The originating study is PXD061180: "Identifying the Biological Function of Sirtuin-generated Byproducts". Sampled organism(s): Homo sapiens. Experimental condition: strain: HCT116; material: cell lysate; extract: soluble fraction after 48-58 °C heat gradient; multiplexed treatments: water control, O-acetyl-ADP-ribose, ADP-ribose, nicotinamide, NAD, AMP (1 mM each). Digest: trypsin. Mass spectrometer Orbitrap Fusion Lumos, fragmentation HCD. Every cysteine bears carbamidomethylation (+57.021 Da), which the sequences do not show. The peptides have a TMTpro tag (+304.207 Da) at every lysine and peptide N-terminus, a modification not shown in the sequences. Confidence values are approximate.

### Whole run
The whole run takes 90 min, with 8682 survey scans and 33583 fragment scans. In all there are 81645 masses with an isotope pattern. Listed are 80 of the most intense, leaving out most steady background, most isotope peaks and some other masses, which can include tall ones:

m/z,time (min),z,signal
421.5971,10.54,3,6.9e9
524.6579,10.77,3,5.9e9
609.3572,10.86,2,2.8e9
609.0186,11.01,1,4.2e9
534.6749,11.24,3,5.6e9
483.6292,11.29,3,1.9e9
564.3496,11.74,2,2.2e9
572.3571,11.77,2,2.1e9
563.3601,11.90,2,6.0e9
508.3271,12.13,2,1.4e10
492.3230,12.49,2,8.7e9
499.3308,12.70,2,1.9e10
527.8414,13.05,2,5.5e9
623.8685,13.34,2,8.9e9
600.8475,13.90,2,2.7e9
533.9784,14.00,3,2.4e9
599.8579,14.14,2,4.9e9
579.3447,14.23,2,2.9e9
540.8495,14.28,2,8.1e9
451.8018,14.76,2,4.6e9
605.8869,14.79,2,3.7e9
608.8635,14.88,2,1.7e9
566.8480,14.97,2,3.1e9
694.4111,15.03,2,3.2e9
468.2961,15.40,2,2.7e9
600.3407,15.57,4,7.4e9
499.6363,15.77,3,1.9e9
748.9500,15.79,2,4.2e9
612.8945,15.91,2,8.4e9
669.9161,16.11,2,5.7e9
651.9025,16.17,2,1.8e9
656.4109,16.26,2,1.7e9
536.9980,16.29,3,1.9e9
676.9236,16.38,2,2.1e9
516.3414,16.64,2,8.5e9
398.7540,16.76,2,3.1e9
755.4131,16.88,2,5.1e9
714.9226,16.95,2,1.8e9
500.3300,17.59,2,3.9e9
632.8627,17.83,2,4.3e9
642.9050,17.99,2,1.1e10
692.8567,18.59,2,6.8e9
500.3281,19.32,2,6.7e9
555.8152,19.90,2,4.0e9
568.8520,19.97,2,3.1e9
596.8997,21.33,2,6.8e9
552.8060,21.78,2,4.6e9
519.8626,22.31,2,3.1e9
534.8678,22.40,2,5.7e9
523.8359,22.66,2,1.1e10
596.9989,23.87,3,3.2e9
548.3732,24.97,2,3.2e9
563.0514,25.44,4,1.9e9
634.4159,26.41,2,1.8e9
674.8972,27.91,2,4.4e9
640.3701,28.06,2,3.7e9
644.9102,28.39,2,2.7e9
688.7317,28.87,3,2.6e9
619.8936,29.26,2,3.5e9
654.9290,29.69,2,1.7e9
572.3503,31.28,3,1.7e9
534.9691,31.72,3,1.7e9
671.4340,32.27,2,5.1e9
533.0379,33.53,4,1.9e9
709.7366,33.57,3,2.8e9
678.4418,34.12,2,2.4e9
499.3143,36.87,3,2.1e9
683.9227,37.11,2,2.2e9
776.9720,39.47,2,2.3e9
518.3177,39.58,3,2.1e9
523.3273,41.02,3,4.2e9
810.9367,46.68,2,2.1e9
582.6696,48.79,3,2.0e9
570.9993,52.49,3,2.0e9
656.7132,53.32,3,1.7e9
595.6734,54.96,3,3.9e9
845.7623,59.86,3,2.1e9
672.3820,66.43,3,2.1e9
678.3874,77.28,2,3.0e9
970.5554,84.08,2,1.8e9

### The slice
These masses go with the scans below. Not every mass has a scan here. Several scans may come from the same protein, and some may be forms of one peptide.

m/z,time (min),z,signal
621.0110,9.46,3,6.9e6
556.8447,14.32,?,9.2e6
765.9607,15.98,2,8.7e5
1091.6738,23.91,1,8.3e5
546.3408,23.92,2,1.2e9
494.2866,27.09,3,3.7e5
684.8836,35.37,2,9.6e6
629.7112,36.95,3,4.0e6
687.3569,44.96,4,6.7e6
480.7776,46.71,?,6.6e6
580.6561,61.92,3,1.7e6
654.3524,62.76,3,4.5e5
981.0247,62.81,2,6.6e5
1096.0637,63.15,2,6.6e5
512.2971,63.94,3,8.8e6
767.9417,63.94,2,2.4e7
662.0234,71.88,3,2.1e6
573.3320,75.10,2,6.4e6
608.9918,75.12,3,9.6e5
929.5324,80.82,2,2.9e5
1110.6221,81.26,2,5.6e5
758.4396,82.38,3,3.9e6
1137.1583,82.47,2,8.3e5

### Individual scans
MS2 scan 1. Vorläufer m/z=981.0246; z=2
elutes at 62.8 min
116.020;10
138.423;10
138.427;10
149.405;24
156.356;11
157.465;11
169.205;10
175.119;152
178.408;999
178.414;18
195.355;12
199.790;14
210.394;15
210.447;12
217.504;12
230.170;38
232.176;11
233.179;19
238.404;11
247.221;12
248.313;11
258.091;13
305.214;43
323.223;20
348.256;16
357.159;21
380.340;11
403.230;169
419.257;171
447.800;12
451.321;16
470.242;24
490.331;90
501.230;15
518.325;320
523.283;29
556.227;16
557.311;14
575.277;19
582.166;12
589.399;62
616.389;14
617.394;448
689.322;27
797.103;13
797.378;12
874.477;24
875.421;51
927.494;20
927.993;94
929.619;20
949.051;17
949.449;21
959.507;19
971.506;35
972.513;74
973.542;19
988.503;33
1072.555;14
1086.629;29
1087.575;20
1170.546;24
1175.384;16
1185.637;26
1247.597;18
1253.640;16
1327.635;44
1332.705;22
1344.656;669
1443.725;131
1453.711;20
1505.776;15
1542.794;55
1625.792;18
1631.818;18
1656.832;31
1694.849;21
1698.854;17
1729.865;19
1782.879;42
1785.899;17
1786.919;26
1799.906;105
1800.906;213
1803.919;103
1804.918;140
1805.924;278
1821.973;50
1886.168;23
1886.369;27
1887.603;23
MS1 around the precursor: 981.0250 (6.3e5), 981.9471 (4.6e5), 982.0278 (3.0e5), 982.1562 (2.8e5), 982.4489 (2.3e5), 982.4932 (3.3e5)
Rank 1: NVVPCVLSVNGDLDR [0.99]
Protein: DNA polymerase subunit gamma-2 (POLG2, Q9UHN1)
Assignments: 175.119 [y1], 258.091 [int(PC)], 305.214 [cleaved tag], 357.159 [int(VPC)], 403.230 [y3], 419.257 [b1], 470.242 [int(PCVL)], 490.331 [a2], 501.230 [y4-NH3], 518.325 [b2], 575.277 [y5], 589.399 [a3], 617.394 [b3], 689.322 [y6], 874.477 [b5], 875.421 [y8], 972.513 [p-NH3++], 973.542 [b6], 988.503 [y9], 1086.629 [b7], 1087.575 [y10], 1247.597 [y11], 1327.635 [y12-NH3], 1344.656 [y12], 1443.725 [y13], 1542.794 [y14], 1786.919 [b14]

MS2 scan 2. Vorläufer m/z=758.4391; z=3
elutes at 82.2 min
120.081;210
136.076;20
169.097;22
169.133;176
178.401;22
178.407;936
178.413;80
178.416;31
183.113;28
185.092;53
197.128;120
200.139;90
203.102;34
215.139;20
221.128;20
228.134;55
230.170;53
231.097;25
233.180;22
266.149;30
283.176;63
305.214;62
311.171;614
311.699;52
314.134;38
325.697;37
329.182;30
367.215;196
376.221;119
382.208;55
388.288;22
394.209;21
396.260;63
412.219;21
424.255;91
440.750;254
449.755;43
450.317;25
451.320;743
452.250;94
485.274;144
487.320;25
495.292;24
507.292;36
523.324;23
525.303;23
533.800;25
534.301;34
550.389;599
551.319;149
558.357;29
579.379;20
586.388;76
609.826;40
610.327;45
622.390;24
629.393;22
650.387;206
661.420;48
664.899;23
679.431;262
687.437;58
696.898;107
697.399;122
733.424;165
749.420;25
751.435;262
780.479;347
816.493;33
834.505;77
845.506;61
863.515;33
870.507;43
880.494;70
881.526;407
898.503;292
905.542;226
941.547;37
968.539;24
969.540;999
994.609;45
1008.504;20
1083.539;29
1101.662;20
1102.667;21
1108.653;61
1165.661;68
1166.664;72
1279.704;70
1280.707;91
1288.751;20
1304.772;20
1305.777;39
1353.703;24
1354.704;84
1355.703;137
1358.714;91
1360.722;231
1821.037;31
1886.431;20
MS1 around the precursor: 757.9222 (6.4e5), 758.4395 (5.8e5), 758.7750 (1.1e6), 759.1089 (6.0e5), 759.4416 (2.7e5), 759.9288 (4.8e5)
Rank 1: M[Oxidation]VVTFAPVNITTEVK [0.99]
Protein: Elongation factor 1-alpha 2 (EEF1A2, Q05639)
Assignments: 120.081 [imm(F)], 169.097 [int(AP)], 169.133 [int(PV-CO)], 185.092 [int(TT-H2O)], 197.128 [int(PV)], 200.139 [int(NI-CO)], 203.102 [int(TT)], 215.139 [int(IT)], 228.134 [int(NI)], 231.097 [int(TE)], 305.214 [cleaved tag], 311.171 [int(PVN)], 329.182 [int(NIT)], 382.208 [int(APVN)], 424.255 [a1], 451.320 [y1], 452.250 [b1], 487.320 [b2-CH4SO], 523.324 [a2], 525.303 [int(PVNIT)], 550.389 [y2], 551.319 [b2], 586.388 [b3-CH4SO], 622.390 [a3], 650.387 [b3], 661.420 [y3-H2O], 679.431 [y3], 687.437 [b4-CH4SO], 733.424 [b4-H2O], 751.435 [b4], 780.479 [y4], 834.505 [b5-CH4SO], 863.515 [y5-H2O], 870.507 [a5], 880.494 [b5-H2O], 881.526 [y5], 898.503 [b5], 905.542 [b6-CH4SO], 941.547 [a6], 969.540 [b6], 994.609 [y6], 1101.662 [b8-CH4SO], 1102.667 [b8-CH4SO 13C], 1108.653 [y7], 1165.661 [b8], 1166.664 [b8 13C], 1279.704 [b9], 1280.707 [b9 13C], 1304.772 [y9]

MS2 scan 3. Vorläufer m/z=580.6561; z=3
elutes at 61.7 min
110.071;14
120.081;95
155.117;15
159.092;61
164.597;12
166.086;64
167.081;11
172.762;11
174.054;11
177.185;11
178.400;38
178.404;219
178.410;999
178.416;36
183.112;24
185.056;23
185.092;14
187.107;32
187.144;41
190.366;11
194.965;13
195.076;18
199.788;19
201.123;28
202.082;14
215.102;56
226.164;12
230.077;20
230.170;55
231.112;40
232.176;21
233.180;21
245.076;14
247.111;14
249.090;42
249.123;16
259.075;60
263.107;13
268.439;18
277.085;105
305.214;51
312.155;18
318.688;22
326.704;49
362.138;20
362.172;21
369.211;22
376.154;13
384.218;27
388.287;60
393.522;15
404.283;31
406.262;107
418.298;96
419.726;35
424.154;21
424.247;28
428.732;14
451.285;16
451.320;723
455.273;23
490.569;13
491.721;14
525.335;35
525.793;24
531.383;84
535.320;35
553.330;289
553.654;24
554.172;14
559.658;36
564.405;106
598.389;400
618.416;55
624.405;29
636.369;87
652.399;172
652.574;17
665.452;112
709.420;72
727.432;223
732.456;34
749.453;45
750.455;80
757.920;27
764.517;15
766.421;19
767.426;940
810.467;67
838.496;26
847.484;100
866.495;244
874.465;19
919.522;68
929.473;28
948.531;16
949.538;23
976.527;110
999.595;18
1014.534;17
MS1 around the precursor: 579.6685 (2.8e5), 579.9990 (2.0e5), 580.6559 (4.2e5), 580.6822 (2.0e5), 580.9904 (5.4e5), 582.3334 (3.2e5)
Rank 1: TFVDVM[Oxidation]EFK [0.99]
Protein: Nck-associated protein 1 (NCKAP1, Q9Y2A7)
Assignments: 120.081 [imm(F)], 187.107 [int(VD-CO)], 215.102 [int(VD)], 226.164 [y1++], 247.111 [int(VM[Oxidation])], 249.090 [int(M[Oxidation]E-CO)], 259.075 [int(M[Oxidation]E-H2O)], 277.085 [int(M[Oxidation]E)], 305.214 [cleaved tag], 362.138 [int(DVM[Oxidation])], 362.172 [int(FVD)], 376.154 [int(VM[Oxidation]E)], 406.262 [b1], 424.154 [int(M[Oxidation]EF)], 428.732 [y4-H2O++], 451.320 [y1], 525.335 [a2], 535.320 [b2-H2O], 553.330 [b2], 598.389 [y2], 624.405 [a3], 652.399 [b3], 709.420 [y3-H2O], 727.432 [y3], 767.426 [b4], 810.467 [y4-CH4SO], 838.496 [a5], 866.495 [b5], 874.465 [y4], 949.538 [b6-CH4SO]

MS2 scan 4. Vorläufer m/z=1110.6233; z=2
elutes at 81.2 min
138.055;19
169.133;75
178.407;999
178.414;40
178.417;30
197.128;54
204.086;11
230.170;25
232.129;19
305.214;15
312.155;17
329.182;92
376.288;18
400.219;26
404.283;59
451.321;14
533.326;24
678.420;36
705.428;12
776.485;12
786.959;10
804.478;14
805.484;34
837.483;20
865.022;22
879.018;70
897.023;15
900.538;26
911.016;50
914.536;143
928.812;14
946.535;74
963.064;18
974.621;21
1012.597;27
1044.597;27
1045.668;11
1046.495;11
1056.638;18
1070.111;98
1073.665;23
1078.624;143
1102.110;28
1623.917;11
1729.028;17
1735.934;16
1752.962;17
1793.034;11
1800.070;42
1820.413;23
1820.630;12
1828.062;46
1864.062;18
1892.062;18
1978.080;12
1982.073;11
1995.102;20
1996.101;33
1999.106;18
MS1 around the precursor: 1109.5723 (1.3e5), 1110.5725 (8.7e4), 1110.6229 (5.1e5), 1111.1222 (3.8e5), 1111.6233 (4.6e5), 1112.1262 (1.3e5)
Rank 1: VETGILRPGM[Oxidation]VVTFAPVN [0.80] or VETGILRP[Oxidation]GMVVTFAPVN [0.15]
Protein: Elongation factor 1-alpha 2 (EEF1A2, Q05639)
Assignments (best match): 232.129 [y2], 305.214 [cleaved tag], 312.155 [y3-NH3], 329.182 [y3], 376.288 [a1], 400.219 [y4], 404.283 [b1], 533.326 [b2], 776.485 [a5], 786.959 [b12++], 804.478 [b5], 837.483 [b13++], 911.016 [b14++], 946.535 [b15++], 1044.597 [b17++], 1045.668 [a7], 1056.638 [b7-NH3], 1073.665 [b7], 1078.624 [p-CH4SO++], 1102.110 [p-NH3++], 1623.917 [y16-CH4SO], 1752.962 [y17-CH4SO], 1828.062 [b15-CH4SO], 1864.062 [a15], 1892.062 [b15]

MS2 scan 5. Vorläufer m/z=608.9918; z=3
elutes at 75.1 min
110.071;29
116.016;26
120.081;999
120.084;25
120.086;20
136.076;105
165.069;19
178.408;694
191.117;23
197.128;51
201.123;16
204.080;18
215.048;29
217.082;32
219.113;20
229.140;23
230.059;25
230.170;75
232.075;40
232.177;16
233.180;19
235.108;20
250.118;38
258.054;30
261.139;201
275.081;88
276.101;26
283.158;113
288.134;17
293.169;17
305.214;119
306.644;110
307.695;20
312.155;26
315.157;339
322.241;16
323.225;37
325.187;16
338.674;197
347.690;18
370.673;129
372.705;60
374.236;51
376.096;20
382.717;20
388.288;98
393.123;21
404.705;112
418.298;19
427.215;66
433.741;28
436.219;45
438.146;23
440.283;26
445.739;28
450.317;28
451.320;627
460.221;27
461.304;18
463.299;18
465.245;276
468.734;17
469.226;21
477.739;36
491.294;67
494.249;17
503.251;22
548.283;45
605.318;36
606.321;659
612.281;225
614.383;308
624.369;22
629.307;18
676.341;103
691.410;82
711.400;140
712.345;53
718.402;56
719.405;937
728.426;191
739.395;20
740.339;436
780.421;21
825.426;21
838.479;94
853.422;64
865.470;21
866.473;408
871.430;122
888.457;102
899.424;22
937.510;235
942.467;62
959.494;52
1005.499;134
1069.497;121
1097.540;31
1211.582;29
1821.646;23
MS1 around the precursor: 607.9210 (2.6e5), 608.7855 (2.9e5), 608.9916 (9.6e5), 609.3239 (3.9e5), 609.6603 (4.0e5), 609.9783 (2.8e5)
Rank 1: WDLFACNYK [0.99]
Protein: Cohesin subunit SA-2 (STAG2, Q8N3U4)
Assignments: 120.081 [imm(F)], 136.076 [imm(Y)], 191.117 [int(FA-CO)], 204.080 [int(AC-CO)], 219.113 [int(FA)], 232.075 [int(AC)], 275.081 [int(CN)], 305.214 [cleaved tag], 307.695 [y2++], 436.219 [y4-NH3++], 438.146 [int(CNY)], 451.320 [y1], 463.299 [a1], 491.294 [b1], 606.321 [b2], 614.383 [y2], 691.410 [a3], 711.400 [y3-NH3], 719.405 [b3], 728.426 [y3], 838.479 [a4], 866.473 [b4], 871.430 [y4-NH3], 888.457 [y4], 937.510 [b5], 942.467 [y5-NH3], 959.494 [y5], 1097.540 [b6], 1211.582 [b7]

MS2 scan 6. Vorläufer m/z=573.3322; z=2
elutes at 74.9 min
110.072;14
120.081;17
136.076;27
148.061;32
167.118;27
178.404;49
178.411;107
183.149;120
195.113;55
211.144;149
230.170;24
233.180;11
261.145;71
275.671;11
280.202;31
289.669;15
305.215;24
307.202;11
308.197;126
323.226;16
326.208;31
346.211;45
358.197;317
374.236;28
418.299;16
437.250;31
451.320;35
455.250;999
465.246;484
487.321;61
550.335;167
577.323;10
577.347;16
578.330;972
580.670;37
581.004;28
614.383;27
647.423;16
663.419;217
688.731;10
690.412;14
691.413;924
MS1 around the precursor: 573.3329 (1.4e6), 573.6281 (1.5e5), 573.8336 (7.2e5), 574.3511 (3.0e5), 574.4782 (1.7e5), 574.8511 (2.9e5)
Rank 1: not identified

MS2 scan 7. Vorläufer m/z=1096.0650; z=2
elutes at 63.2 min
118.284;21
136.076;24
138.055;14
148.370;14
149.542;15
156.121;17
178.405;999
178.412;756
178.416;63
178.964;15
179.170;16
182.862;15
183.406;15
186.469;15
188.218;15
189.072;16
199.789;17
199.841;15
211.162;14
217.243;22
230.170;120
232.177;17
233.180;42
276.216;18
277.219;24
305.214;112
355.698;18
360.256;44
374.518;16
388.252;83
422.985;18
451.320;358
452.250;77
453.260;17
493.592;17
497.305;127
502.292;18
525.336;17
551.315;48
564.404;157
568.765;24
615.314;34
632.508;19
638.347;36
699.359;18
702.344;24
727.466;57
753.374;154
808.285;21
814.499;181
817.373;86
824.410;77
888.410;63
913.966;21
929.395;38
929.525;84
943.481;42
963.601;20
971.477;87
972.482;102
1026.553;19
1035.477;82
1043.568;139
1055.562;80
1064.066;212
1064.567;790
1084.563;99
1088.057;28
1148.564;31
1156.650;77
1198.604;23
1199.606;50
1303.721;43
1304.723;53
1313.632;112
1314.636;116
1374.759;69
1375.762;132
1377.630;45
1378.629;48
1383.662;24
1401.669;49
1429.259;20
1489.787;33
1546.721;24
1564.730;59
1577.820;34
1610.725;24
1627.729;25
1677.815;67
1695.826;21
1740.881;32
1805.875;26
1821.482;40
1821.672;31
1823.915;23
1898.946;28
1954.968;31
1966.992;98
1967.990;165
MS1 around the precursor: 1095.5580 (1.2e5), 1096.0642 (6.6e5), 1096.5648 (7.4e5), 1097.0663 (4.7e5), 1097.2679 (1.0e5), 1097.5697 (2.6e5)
Rank 1: M[Oxidation]YSDAFLNDSYLK [0.99]
Protein: Cohesin subunit SA-2 (STAG2, Q8N3U4) (or a close relative)
Assignments: 136.076 [imm(Y)], 305.214 [cleaved tag], 451.320 [y1], 452.250 [b1], 551.315 [b2-CH4SO], 564.404 [y2], 615.314 [b2], 638.347 [b3-CH4SO], 702.344 [b3], 727.466 [y3], 753.374 [b4-CH4SO], 814.499 [y4], 817.373 [b4], 824.410 [b5-CH4SO], 888.410 [b5], 929.525 [y5], 971.477 [b6-CH4SO], 972.482 [b6-CH4SO 13C], 1035.477 [b6], 1043.568 [y6], 1064.066 [p-CH4SO++], 1084.563 [b7-CH4SO], 1148.564 [b7], 1156.650 [y7], 1198.604 [b8-CH4SO], 1303.721 [y8], 1304.723 [y8 13C], 1313.632 [b9-CH4SO], 1314.636 [b9-CH4SO 13C], 1374.759 [y9], 1377.630 [b9], 1378.629 [b9 13C], 1489.787 [y10], 1627.729 [b11]

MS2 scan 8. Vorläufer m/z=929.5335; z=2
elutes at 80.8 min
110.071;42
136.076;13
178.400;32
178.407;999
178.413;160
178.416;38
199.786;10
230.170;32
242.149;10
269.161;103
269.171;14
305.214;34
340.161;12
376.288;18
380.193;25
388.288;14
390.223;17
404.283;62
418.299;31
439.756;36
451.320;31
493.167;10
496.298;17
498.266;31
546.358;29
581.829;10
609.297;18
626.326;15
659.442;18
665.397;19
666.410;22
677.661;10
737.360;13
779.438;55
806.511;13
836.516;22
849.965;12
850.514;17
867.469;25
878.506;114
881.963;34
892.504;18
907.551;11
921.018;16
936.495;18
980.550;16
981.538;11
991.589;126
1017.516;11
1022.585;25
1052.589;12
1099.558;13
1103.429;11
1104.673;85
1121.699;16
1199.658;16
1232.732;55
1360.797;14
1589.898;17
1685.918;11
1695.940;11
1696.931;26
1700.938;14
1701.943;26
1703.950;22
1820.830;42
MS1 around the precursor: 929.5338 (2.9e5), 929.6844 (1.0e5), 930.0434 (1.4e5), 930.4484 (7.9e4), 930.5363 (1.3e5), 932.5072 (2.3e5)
Rank 1: VFNNVLLQQTQHL [0.99]
Protein: Nck-associated protein 1 (NCKAP1, Q9Y2A7)
Assignments: 110.071 [imm(H)], 269.161 [y2], 305.214 [cleaved tag], 376.288 [a1], 380.193 [y3-NH3], 404.283 [b1], 498.266 [y4], 609.297 [y5-NH3], 626.326 [y5], 665.397 [b3], 737.360 [y6-NH3], 779.438 [b4], 850.514 [a5], 867.469 [y7], 878.506 [b5], 921.018 [p-NH3++], 980.550 [y8], 991.589 [b6], 1104.673 [b7], 1232.732 [b8], 1360.797 [b9], 1589.898 [b11]

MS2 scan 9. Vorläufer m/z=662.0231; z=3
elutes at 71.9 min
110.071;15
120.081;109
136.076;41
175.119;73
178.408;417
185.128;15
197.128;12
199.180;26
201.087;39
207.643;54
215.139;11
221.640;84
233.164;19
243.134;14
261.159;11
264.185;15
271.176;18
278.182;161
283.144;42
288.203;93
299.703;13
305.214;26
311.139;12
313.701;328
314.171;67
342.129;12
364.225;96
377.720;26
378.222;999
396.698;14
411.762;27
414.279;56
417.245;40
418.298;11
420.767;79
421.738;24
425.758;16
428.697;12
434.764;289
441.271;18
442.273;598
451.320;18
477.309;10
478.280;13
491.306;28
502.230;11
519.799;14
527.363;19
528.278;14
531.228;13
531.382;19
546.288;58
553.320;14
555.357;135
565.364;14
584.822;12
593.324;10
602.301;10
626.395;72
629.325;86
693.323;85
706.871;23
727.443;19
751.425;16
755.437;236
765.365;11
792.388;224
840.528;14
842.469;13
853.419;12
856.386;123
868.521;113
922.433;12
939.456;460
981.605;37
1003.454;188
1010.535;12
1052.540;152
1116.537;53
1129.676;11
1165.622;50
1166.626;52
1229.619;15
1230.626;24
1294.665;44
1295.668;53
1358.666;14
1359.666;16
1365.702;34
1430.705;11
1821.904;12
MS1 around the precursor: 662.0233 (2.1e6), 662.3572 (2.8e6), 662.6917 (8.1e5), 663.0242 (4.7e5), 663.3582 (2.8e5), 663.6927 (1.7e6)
Rank 1: HIAELIFYM[Oxidation]EELR [0.99]
Protein: Nck-associated protein 1 (NCKAP1, Q9Y2A7)
Assignments: 110.071 [imm(H)], 120.081 [imm(F)], 136.076 [imm(Y)], 175.119 [y1], 185.128 [int(IA)], 201.087 [int(AE)], 215.139 [int(EL-CO)], 221.640 [b1++], 233.164 [int(IF-CO)], 243.134 [int(EL)], 261.159 [int(IF)], 271.176 [y2-NH3], 278.182 [b2++], 283.144 [int(FY-CO)], 288.203 [y2], 305.214 [cleaved tag], 311.139 [int(FY)], 313.701 [b3++], 314.171 [int(IAE)], 378.222 [b4++], 396.698 [y6-CH4SO++], 414.279 [a1], 417.245 [y3], 425.758 [b5-H2O++], 428.697 [y6++], 434.764 [b5++], 442.273 [b1], 491.306 [b6++], 502.230 [y7++], 527.363 [a2], 528.278 [y4-H2O], 546.288 [y4], 555.357 [b2], 626.395 [b3], 629.325 [y5-CH4SO], 693.323 [y5], 727.443 [a4], 755.437 [b4], 792.388 [y6-CH4SO], 840.528 [a5], 856.386 [y6], 868.521 [b5], 939.456 [y7-CH4SO], 981.605 [b6], 1003.454 [y7], 1052.540 [y8-CH4SO], 1116.537 [y8], 1165.622 [y9-CH4SO], 1166.626 [y9-CH4SO 13C], 1229.619 [y9], 1294.665 [y10-CH4SO], 1295.668 [y10-CH4SO 13C], 1358.666 [y10], 1359.666 [y10 13C], 1365.702 [y11-CH4SO]

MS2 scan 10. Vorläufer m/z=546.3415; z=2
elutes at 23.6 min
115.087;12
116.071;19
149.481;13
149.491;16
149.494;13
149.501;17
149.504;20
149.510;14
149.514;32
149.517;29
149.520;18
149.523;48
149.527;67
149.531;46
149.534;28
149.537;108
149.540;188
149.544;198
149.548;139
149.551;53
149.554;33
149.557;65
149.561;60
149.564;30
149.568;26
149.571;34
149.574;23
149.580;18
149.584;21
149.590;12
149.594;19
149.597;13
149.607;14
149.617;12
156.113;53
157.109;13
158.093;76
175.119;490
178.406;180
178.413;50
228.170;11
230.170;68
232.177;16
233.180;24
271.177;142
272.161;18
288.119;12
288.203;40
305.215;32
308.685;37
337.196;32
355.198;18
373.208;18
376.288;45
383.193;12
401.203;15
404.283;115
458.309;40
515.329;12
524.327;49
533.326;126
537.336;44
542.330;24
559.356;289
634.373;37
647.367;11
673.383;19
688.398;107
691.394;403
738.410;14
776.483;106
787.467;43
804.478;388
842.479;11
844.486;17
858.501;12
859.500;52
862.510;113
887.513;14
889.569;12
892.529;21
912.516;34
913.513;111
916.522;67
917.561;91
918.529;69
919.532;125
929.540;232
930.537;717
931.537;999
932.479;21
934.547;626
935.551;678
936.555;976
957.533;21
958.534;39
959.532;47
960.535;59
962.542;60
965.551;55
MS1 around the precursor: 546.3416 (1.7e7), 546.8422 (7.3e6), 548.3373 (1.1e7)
Rank 1: VETGILR [0.99]
Protein: Elongation factor 1-alpha 2 (EEF1A2, Q05639)
Assignments: 157.109 [y1-H2O], 158.093 [y1-NH3], 175.119 [y1], 271.177 [y2-NH3], 272.161 [int(TGI)], 288.119 [int(ETG)], 288.203 [y2], 305.215 [cleaved tag], 376.288 [a1], 401.203 [int(ETGI)], 404.283 [b1], 458.309 [y4], 533.326 [b2], 537.336 [p-H2O++], 542.330 [y5-NH3], 559.356 [y5], 634.373 [b3], 673.383 [b4-H2O], 688.398 [y6], 691.394 [b4], 776.483 [a5], 804.478 [b5], 889.569 [a6], 917.561 [b6]

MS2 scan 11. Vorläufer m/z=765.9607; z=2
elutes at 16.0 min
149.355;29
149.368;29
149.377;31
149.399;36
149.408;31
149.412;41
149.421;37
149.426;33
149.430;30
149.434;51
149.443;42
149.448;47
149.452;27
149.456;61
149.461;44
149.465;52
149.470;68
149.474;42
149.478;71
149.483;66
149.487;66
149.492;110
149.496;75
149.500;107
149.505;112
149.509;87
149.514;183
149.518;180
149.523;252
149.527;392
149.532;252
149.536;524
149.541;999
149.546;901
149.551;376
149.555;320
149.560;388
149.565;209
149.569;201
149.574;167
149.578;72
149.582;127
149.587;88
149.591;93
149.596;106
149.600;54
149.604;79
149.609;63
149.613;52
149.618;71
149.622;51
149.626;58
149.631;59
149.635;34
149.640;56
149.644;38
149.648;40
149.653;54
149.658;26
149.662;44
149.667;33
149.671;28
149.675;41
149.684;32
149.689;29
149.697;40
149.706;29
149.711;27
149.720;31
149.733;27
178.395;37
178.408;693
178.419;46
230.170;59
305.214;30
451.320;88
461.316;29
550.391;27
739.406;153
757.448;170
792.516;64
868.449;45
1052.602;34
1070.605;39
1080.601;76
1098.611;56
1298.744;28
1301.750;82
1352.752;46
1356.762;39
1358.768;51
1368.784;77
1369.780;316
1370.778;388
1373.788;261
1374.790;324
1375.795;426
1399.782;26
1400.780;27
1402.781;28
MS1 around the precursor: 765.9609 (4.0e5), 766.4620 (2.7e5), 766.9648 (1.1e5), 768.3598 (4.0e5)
Rank 1: RYDEIVK [0.90]
Protein: Elongation factor 1-alpha 2 (EEF1A2, Q05639)
Assignments: 305.214 [cleaved tag], 451.320 [y1], 461.316 [b1], 550.391 [y2], 739.406 [b3], 757.448 [p-NH3++], 792.516 [y4], 868.449 [b4], 1052.602 [y6-H2O], 1070.605 [y6], 1080.601 [b6]

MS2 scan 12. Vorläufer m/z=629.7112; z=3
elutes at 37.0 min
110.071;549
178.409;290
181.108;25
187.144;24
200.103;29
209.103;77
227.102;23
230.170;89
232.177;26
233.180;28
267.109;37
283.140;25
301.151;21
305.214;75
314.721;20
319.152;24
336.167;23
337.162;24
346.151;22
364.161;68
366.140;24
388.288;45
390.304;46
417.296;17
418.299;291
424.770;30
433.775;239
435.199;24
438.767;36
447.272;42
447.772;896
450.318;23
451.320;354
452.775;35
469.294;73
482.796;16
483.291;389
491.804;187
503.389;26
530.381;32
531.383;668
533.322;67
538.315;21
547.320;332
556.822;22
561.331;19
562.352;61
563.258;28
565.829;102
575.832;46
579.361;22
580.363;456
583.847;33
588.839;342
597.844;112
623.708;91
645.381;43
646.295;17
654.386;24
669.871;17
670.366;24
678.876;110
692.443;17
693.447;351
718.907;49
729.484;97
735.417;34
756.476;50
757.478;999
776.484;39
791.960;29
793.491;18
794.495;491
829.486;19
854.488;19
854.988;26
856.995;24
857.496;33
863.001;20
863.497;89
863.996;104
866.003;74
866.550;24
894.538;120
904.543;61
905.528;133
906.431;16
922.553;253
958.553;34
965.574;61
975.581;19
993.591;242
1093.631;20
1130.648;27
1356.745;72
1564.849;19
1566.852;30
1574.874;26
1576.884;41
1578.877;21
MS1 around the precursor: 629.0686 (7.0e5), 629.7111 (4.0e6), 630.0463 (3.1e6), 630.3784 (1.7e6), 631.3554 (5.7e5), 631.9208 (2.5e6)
Rank 1: LLPEHAQTLEK [0.99]
Protein: 40-kDa huntingtin-associated protein (F8A1, P23610)
Assignments: 110.071 [imm(H)], 181.108 [int(HA-CO)], 200.103 [int(AQ)], 209.103 [int(HA)], 227.102 [int(PE)], 267.109 [int(EH)], 283.140 [int(AQT-H2O)], 301.151 [int(AQT)], 305.214 [cleaved tag], 337.162 [int(HAQ)], 346.151 [int(PEH-H2O)], 364.161 [int(PEH)], 390.304 [a1], 418.299 [b1], 435.199 [int(PEHA)], 438.767 [b5-H2O++], 447.772 [b5++], 451.320 [y1], 452.775 [y5-H2O++], 483.291 [b6++], 503.389 [a2], 531.383 [b2], 538.315 [b7-H2O++], 547.320 [b7++], 556.822 [y7-H2O++], 562.352 [y2-H2O], 563.258 [int(PEHAQ)], 565.829 [y7++], 580.363 [y2], 588.839 [b8-H2O++], 597.844 [b8++], 623.708 [p-H2O+++], 645.381 [b9-H2O++], 654.386 [b9++], 669.871 [y9-H2O++], 670.366 [y9-NH3++], 678.876 [y9++], 693.447 [y3], 718.907 [b10++], 729.484 [a4], 735.417 [y10++], 757.478 [b4], 776.484 [y4-H2O], 794.495 [y4], 894.538 [b5], 904.543 [y5-H2O], 905.528 [y5-NH3], 922.553 [y5], 965.574 [b6], 975.581 [y6-H2O], 993.591 [y6], 1093.631 [b7], 1130.648 [y7], 1356.745 [y9]

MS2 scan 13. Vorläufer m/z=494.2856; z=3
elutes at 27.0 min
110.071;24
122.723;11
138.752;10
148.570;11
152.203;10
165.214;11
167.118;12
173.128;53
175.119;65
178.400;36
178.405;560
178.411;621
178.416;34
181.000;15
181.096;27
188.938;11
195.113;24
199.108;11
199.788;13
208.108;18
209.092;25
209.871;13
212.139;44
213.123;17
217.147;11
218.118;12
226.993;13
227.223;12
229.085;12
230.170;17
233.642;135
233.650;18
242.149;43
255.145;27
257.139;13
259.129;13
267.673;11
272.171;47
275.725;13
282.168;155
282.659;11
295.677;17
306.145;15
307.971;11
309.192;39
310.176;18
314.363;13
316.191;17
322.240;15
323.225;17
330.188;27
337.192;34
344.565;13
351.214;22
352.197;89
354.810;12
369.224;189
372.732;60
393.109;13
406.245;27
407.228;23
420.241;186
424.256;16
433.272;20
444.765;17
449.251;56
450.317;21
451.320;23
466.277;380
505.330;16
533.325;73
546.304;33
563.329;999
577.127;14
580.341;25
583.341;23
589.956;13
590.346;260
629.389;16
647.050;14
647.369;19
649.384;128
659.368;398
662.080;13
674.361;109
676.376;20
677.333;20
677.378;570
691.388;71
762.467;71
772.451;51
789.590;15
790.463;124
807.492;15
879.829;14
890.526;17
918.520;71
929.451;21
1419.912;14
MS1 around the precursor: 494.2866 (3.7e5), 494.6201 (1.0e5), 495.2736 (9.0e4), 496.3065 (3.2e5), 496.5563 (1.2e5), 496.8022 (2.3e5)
Rank 1: DLGSLQPPPPR [0.99]
Protein: Isoform 3 of Epsilon-sarcoglycan (SGCE, O43556-4) (or a close relative)
Assignments: 167.118 [int(PP-CO)], 175.119 [y1], 195.113 [int(PP)], 233.642 [y4++], 242.149 [int(LQ)], 255.145 [y2-NH3], 272.171 [y2], 282.168 [y5++], 351.214 [y3-H2O], 352.197 [y3-NH3], 369.224 [y3], 420.241 [b1], 449.251 [y4-NH3], 466.277 [y4], 505.330 [a2], 533.325 [b2], 546.304 [y5-NH3], 563.329 [y5], 590.346 [b3], 649.384 [a4], 659.368 [b4-H2O], 674.361 [y6-NH3], 677.378 [b4], 691.388 [y6], 762.467 [a5], 772.451 [b5-H2O], 790.463 [b5], 890.526 [a6], 918.520 [b6]

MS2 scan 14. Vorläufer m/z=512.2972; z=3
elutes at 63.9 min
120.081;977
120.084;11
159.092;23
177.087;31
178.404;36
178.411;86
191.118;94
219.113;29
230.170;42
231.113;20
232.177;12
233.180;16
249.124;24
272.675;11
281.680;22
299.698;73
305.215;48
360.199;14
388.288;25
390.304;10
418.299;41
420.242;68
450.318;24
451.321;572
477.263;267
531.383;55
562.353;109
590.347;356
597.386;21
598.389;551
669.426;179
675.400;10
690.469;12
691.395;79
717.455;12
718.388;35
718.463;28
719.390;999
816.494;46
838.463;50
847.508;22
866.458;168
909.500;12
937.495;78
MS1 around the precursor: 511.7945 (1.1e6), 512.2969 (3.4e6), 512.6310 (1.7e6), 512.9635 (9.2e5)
Rank 1: DGIEFAFK [0.99]
Protein: Cohesin subunit SA-2 (STAG2, Q8N3U4) (or a close relative)
Assignments: 120.081 [imm(F)], 191.118 [int(FA-CO)], 219.113 [int(FA)], 299.698 [y2++], 305.215 [cleaved tag], 420.242 [b1], 451.321 [y1], 477.263 [b2], 562.353 [a3], 590.347 [b3], 598.389 [y2], 669.426 [y3], 691.395 [a4], 719.390 [b4], 816.494 [y4], 838.463 [a5], 866.458 [b5], 909.500 [a6], 937.495 [b6]

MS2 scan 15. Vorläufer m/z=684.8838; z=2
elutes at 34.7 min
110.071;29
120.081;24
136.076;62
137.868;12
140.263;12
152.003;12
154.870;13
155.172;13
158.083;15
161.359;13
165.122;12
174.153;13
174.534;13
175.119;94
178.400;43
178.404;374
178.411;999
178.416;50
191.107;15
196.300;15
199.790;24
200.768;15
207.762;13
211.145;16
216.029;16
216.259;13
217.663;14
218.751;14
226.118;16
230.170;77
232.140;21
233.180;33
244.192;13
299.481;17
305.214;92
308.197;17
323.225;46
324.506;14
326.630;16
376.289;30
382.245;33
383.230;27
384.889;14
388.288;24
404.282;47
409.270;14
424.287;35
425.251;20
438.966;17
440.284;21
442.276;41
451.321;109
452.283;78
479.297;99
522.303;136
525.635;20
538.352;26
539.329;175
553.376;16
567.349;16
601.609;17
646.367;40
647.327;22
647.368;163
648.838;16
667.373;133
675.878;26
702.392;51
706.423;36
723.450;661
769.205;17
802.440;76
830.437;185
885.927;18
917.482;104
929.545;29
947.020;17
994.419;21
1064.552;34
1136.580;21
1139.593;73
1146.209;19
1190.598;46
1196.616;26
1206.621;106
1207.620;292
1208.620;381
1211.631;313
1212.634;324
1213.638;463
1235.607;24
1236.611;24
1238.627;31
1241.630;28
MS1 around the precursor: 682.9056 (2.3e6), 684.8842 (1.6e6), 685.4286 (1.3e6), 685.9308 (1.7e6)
Rank 1: FSQYPPLGR [0.99]
Protein: Elongation factor 1-alpha 2 (EEF1A2, Q05639)
Assignments: 120.081 [imm(F)], 136.076 [imm(Y)], 175.119 [y1], 232.140 [y2], 305.214 [cleaved tag], 424.287 [a1], 425.251 [y4-NH3], 442.276 [y4], 452.283 [b1], 522.303 [y5-NH3], 539.329 [y5], 667.373 [b3], 675.878 [p-H2O++], 702.392 [y6], 802.440 [a4], 830.437 [b4], 917.482 [y8]

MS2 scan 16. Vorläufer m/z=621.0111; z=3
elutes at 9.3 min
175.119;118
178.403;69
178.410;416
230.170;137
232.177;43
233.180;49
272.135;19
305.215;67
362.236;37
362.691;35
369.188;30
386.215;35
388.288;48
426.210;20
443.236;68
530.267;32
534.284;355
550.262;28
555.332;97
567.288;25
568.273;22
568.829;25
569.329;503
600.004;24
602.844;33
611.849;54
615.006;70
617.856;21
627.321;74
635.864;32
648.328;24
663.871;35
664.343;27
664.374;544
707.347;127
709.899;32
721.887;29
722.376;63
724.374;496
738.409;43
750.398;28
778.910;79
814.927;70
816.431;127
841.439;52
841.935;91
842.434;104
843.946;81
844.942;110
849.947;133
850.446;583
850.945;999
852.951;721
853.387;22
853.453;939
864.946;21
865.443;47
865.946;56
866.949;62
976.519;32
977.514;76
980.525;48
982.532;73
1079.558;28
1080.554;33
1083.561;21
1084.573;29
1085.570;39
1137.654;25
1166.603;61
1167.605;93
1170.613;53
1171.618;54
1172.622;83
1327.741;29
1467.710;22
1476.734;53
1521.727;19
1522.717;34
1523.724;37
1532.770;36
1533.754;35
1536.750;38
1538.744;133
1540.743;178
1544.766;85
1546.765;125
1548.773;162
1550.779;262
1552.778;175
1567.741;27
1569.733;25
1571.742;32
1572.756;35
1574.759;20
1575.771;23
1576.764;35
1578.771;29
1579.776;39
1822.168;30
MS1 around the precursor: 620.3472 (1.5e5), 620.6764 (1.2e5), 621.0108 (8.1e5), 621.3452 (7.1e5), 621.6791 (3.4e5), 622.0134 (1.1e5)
Rank 1: GGN[Deamidated]GGGKPPSGPNR [0.99]
Protein: Cohesin subunit SA-2 (STAG2, Q8N3U4)
Assignments: 175.119 [y1], 272.135 [y2-NH3], 305.215 [cleaved tag], 362.236 [b1], 362.691 [y7++], 369.188 [y3-NH3], 386.215 [y3], 426.210 [y4-NH3], 443.236 [y4], 530.267 [y5], 534.284 [b3], 550.262 [int(PPSGPN)], 569.329 [b7++], 615.006 [p-H2O+++], 617.856 [b8++], 627.321 [y6], 635.864 [y10++], 648.328 [b5], 664.374 [y11++], 707.347 [y7-NH3], 709.899 [b10++], 721.887 [y12++], 724.374 [y7], 738.409 [b11++], 750.398 [y13++], 1137.654 [b7], 1327.741 [y11]

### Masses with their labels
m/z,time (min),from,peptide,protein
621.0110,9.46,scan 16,GGN[Deamidated]GGGKPPSGPNR,STAG2
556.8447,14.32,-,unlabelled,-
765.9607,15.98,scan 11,RYDEIVK,EEF1A2
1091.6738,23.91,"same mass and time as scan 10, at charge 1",VETGILR,EEF1A2
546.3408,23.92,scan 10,VETGILR,EEF1A2
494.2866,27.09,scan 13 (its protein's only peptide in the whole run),DLGSLQPPPPR,SGCE (or a close relative) (rests on one peptide)
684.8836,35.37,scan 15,FSQYPPLGR,EEF1A2
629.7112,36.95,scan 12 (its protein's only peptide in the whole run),LLPEHAQTLEK,F8A1 (rests on one peptide)
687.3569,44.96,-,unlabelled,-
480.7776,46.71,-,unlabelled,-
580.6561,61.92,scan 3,TFVDVM[Oxidation]EFK,NCKAP1
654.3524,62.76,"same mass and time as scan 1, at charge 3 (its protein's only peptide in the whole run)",NVVPCVLSVNGDLDR,POLG2 (rests on one peptide)
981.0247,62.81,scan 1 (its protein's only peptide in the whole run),NVVPCVLSVNGDLDR,POLG2 (rests on one peptide)
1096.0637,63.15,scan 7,M[Oxidation]YSDAFLNDSYLK,STAG2 (or a close relative)
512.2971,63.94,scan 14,DGIEFAFK,STAG2 (or a close relative)
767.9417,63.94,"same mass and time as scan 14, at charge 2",DGIEFAFK,STAG2 (or a close relative)
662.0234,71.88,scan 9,HIAELIFYM[Oxidation]EELR,NCKAP1
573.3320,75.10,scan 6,unlabelled,-
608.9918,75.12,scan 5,WDLFACNYK,STAG2
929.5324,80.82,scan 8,VFNNVLLQQTQHL,NCKAP1
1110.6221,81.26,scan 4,VETGILRPGM[Oxidation]VVTFAPVN (site uncertain),EEF1A2
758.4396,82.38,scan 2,M[Oxidation]VVTFAPVNITTEVK,EEF1A2
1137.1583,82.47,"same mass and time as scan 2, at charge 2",M[Oxidation]VVTFAPVNITTEVK,EEF1A2

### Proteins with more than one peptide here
- Scans 2, 4, 10, 11 and 15: 5 peptides of Elongation factor 1-alpha 2 (EEF1A2, Q05639). These scans cover residues 166-172, 267-290 and 415-423 of its 463 residues.
- Scans 3, 8 and 9: 3 peptides of Nck-associated protein 1 (NCKAP1, Q9Y2A7). These scans cover residues 96-104, 404-416 and 764-776 of its 1128 residues.
- Scans 5, 7, 14 and 16: 4 peptides of Cohesin subunit SA-2 (STAG2, Q8N3U4). These scans cover residues 56-69, 318-330, 706-714 and 976-983 of its 1231 residues. 2 of the peptides could also come from a close relative.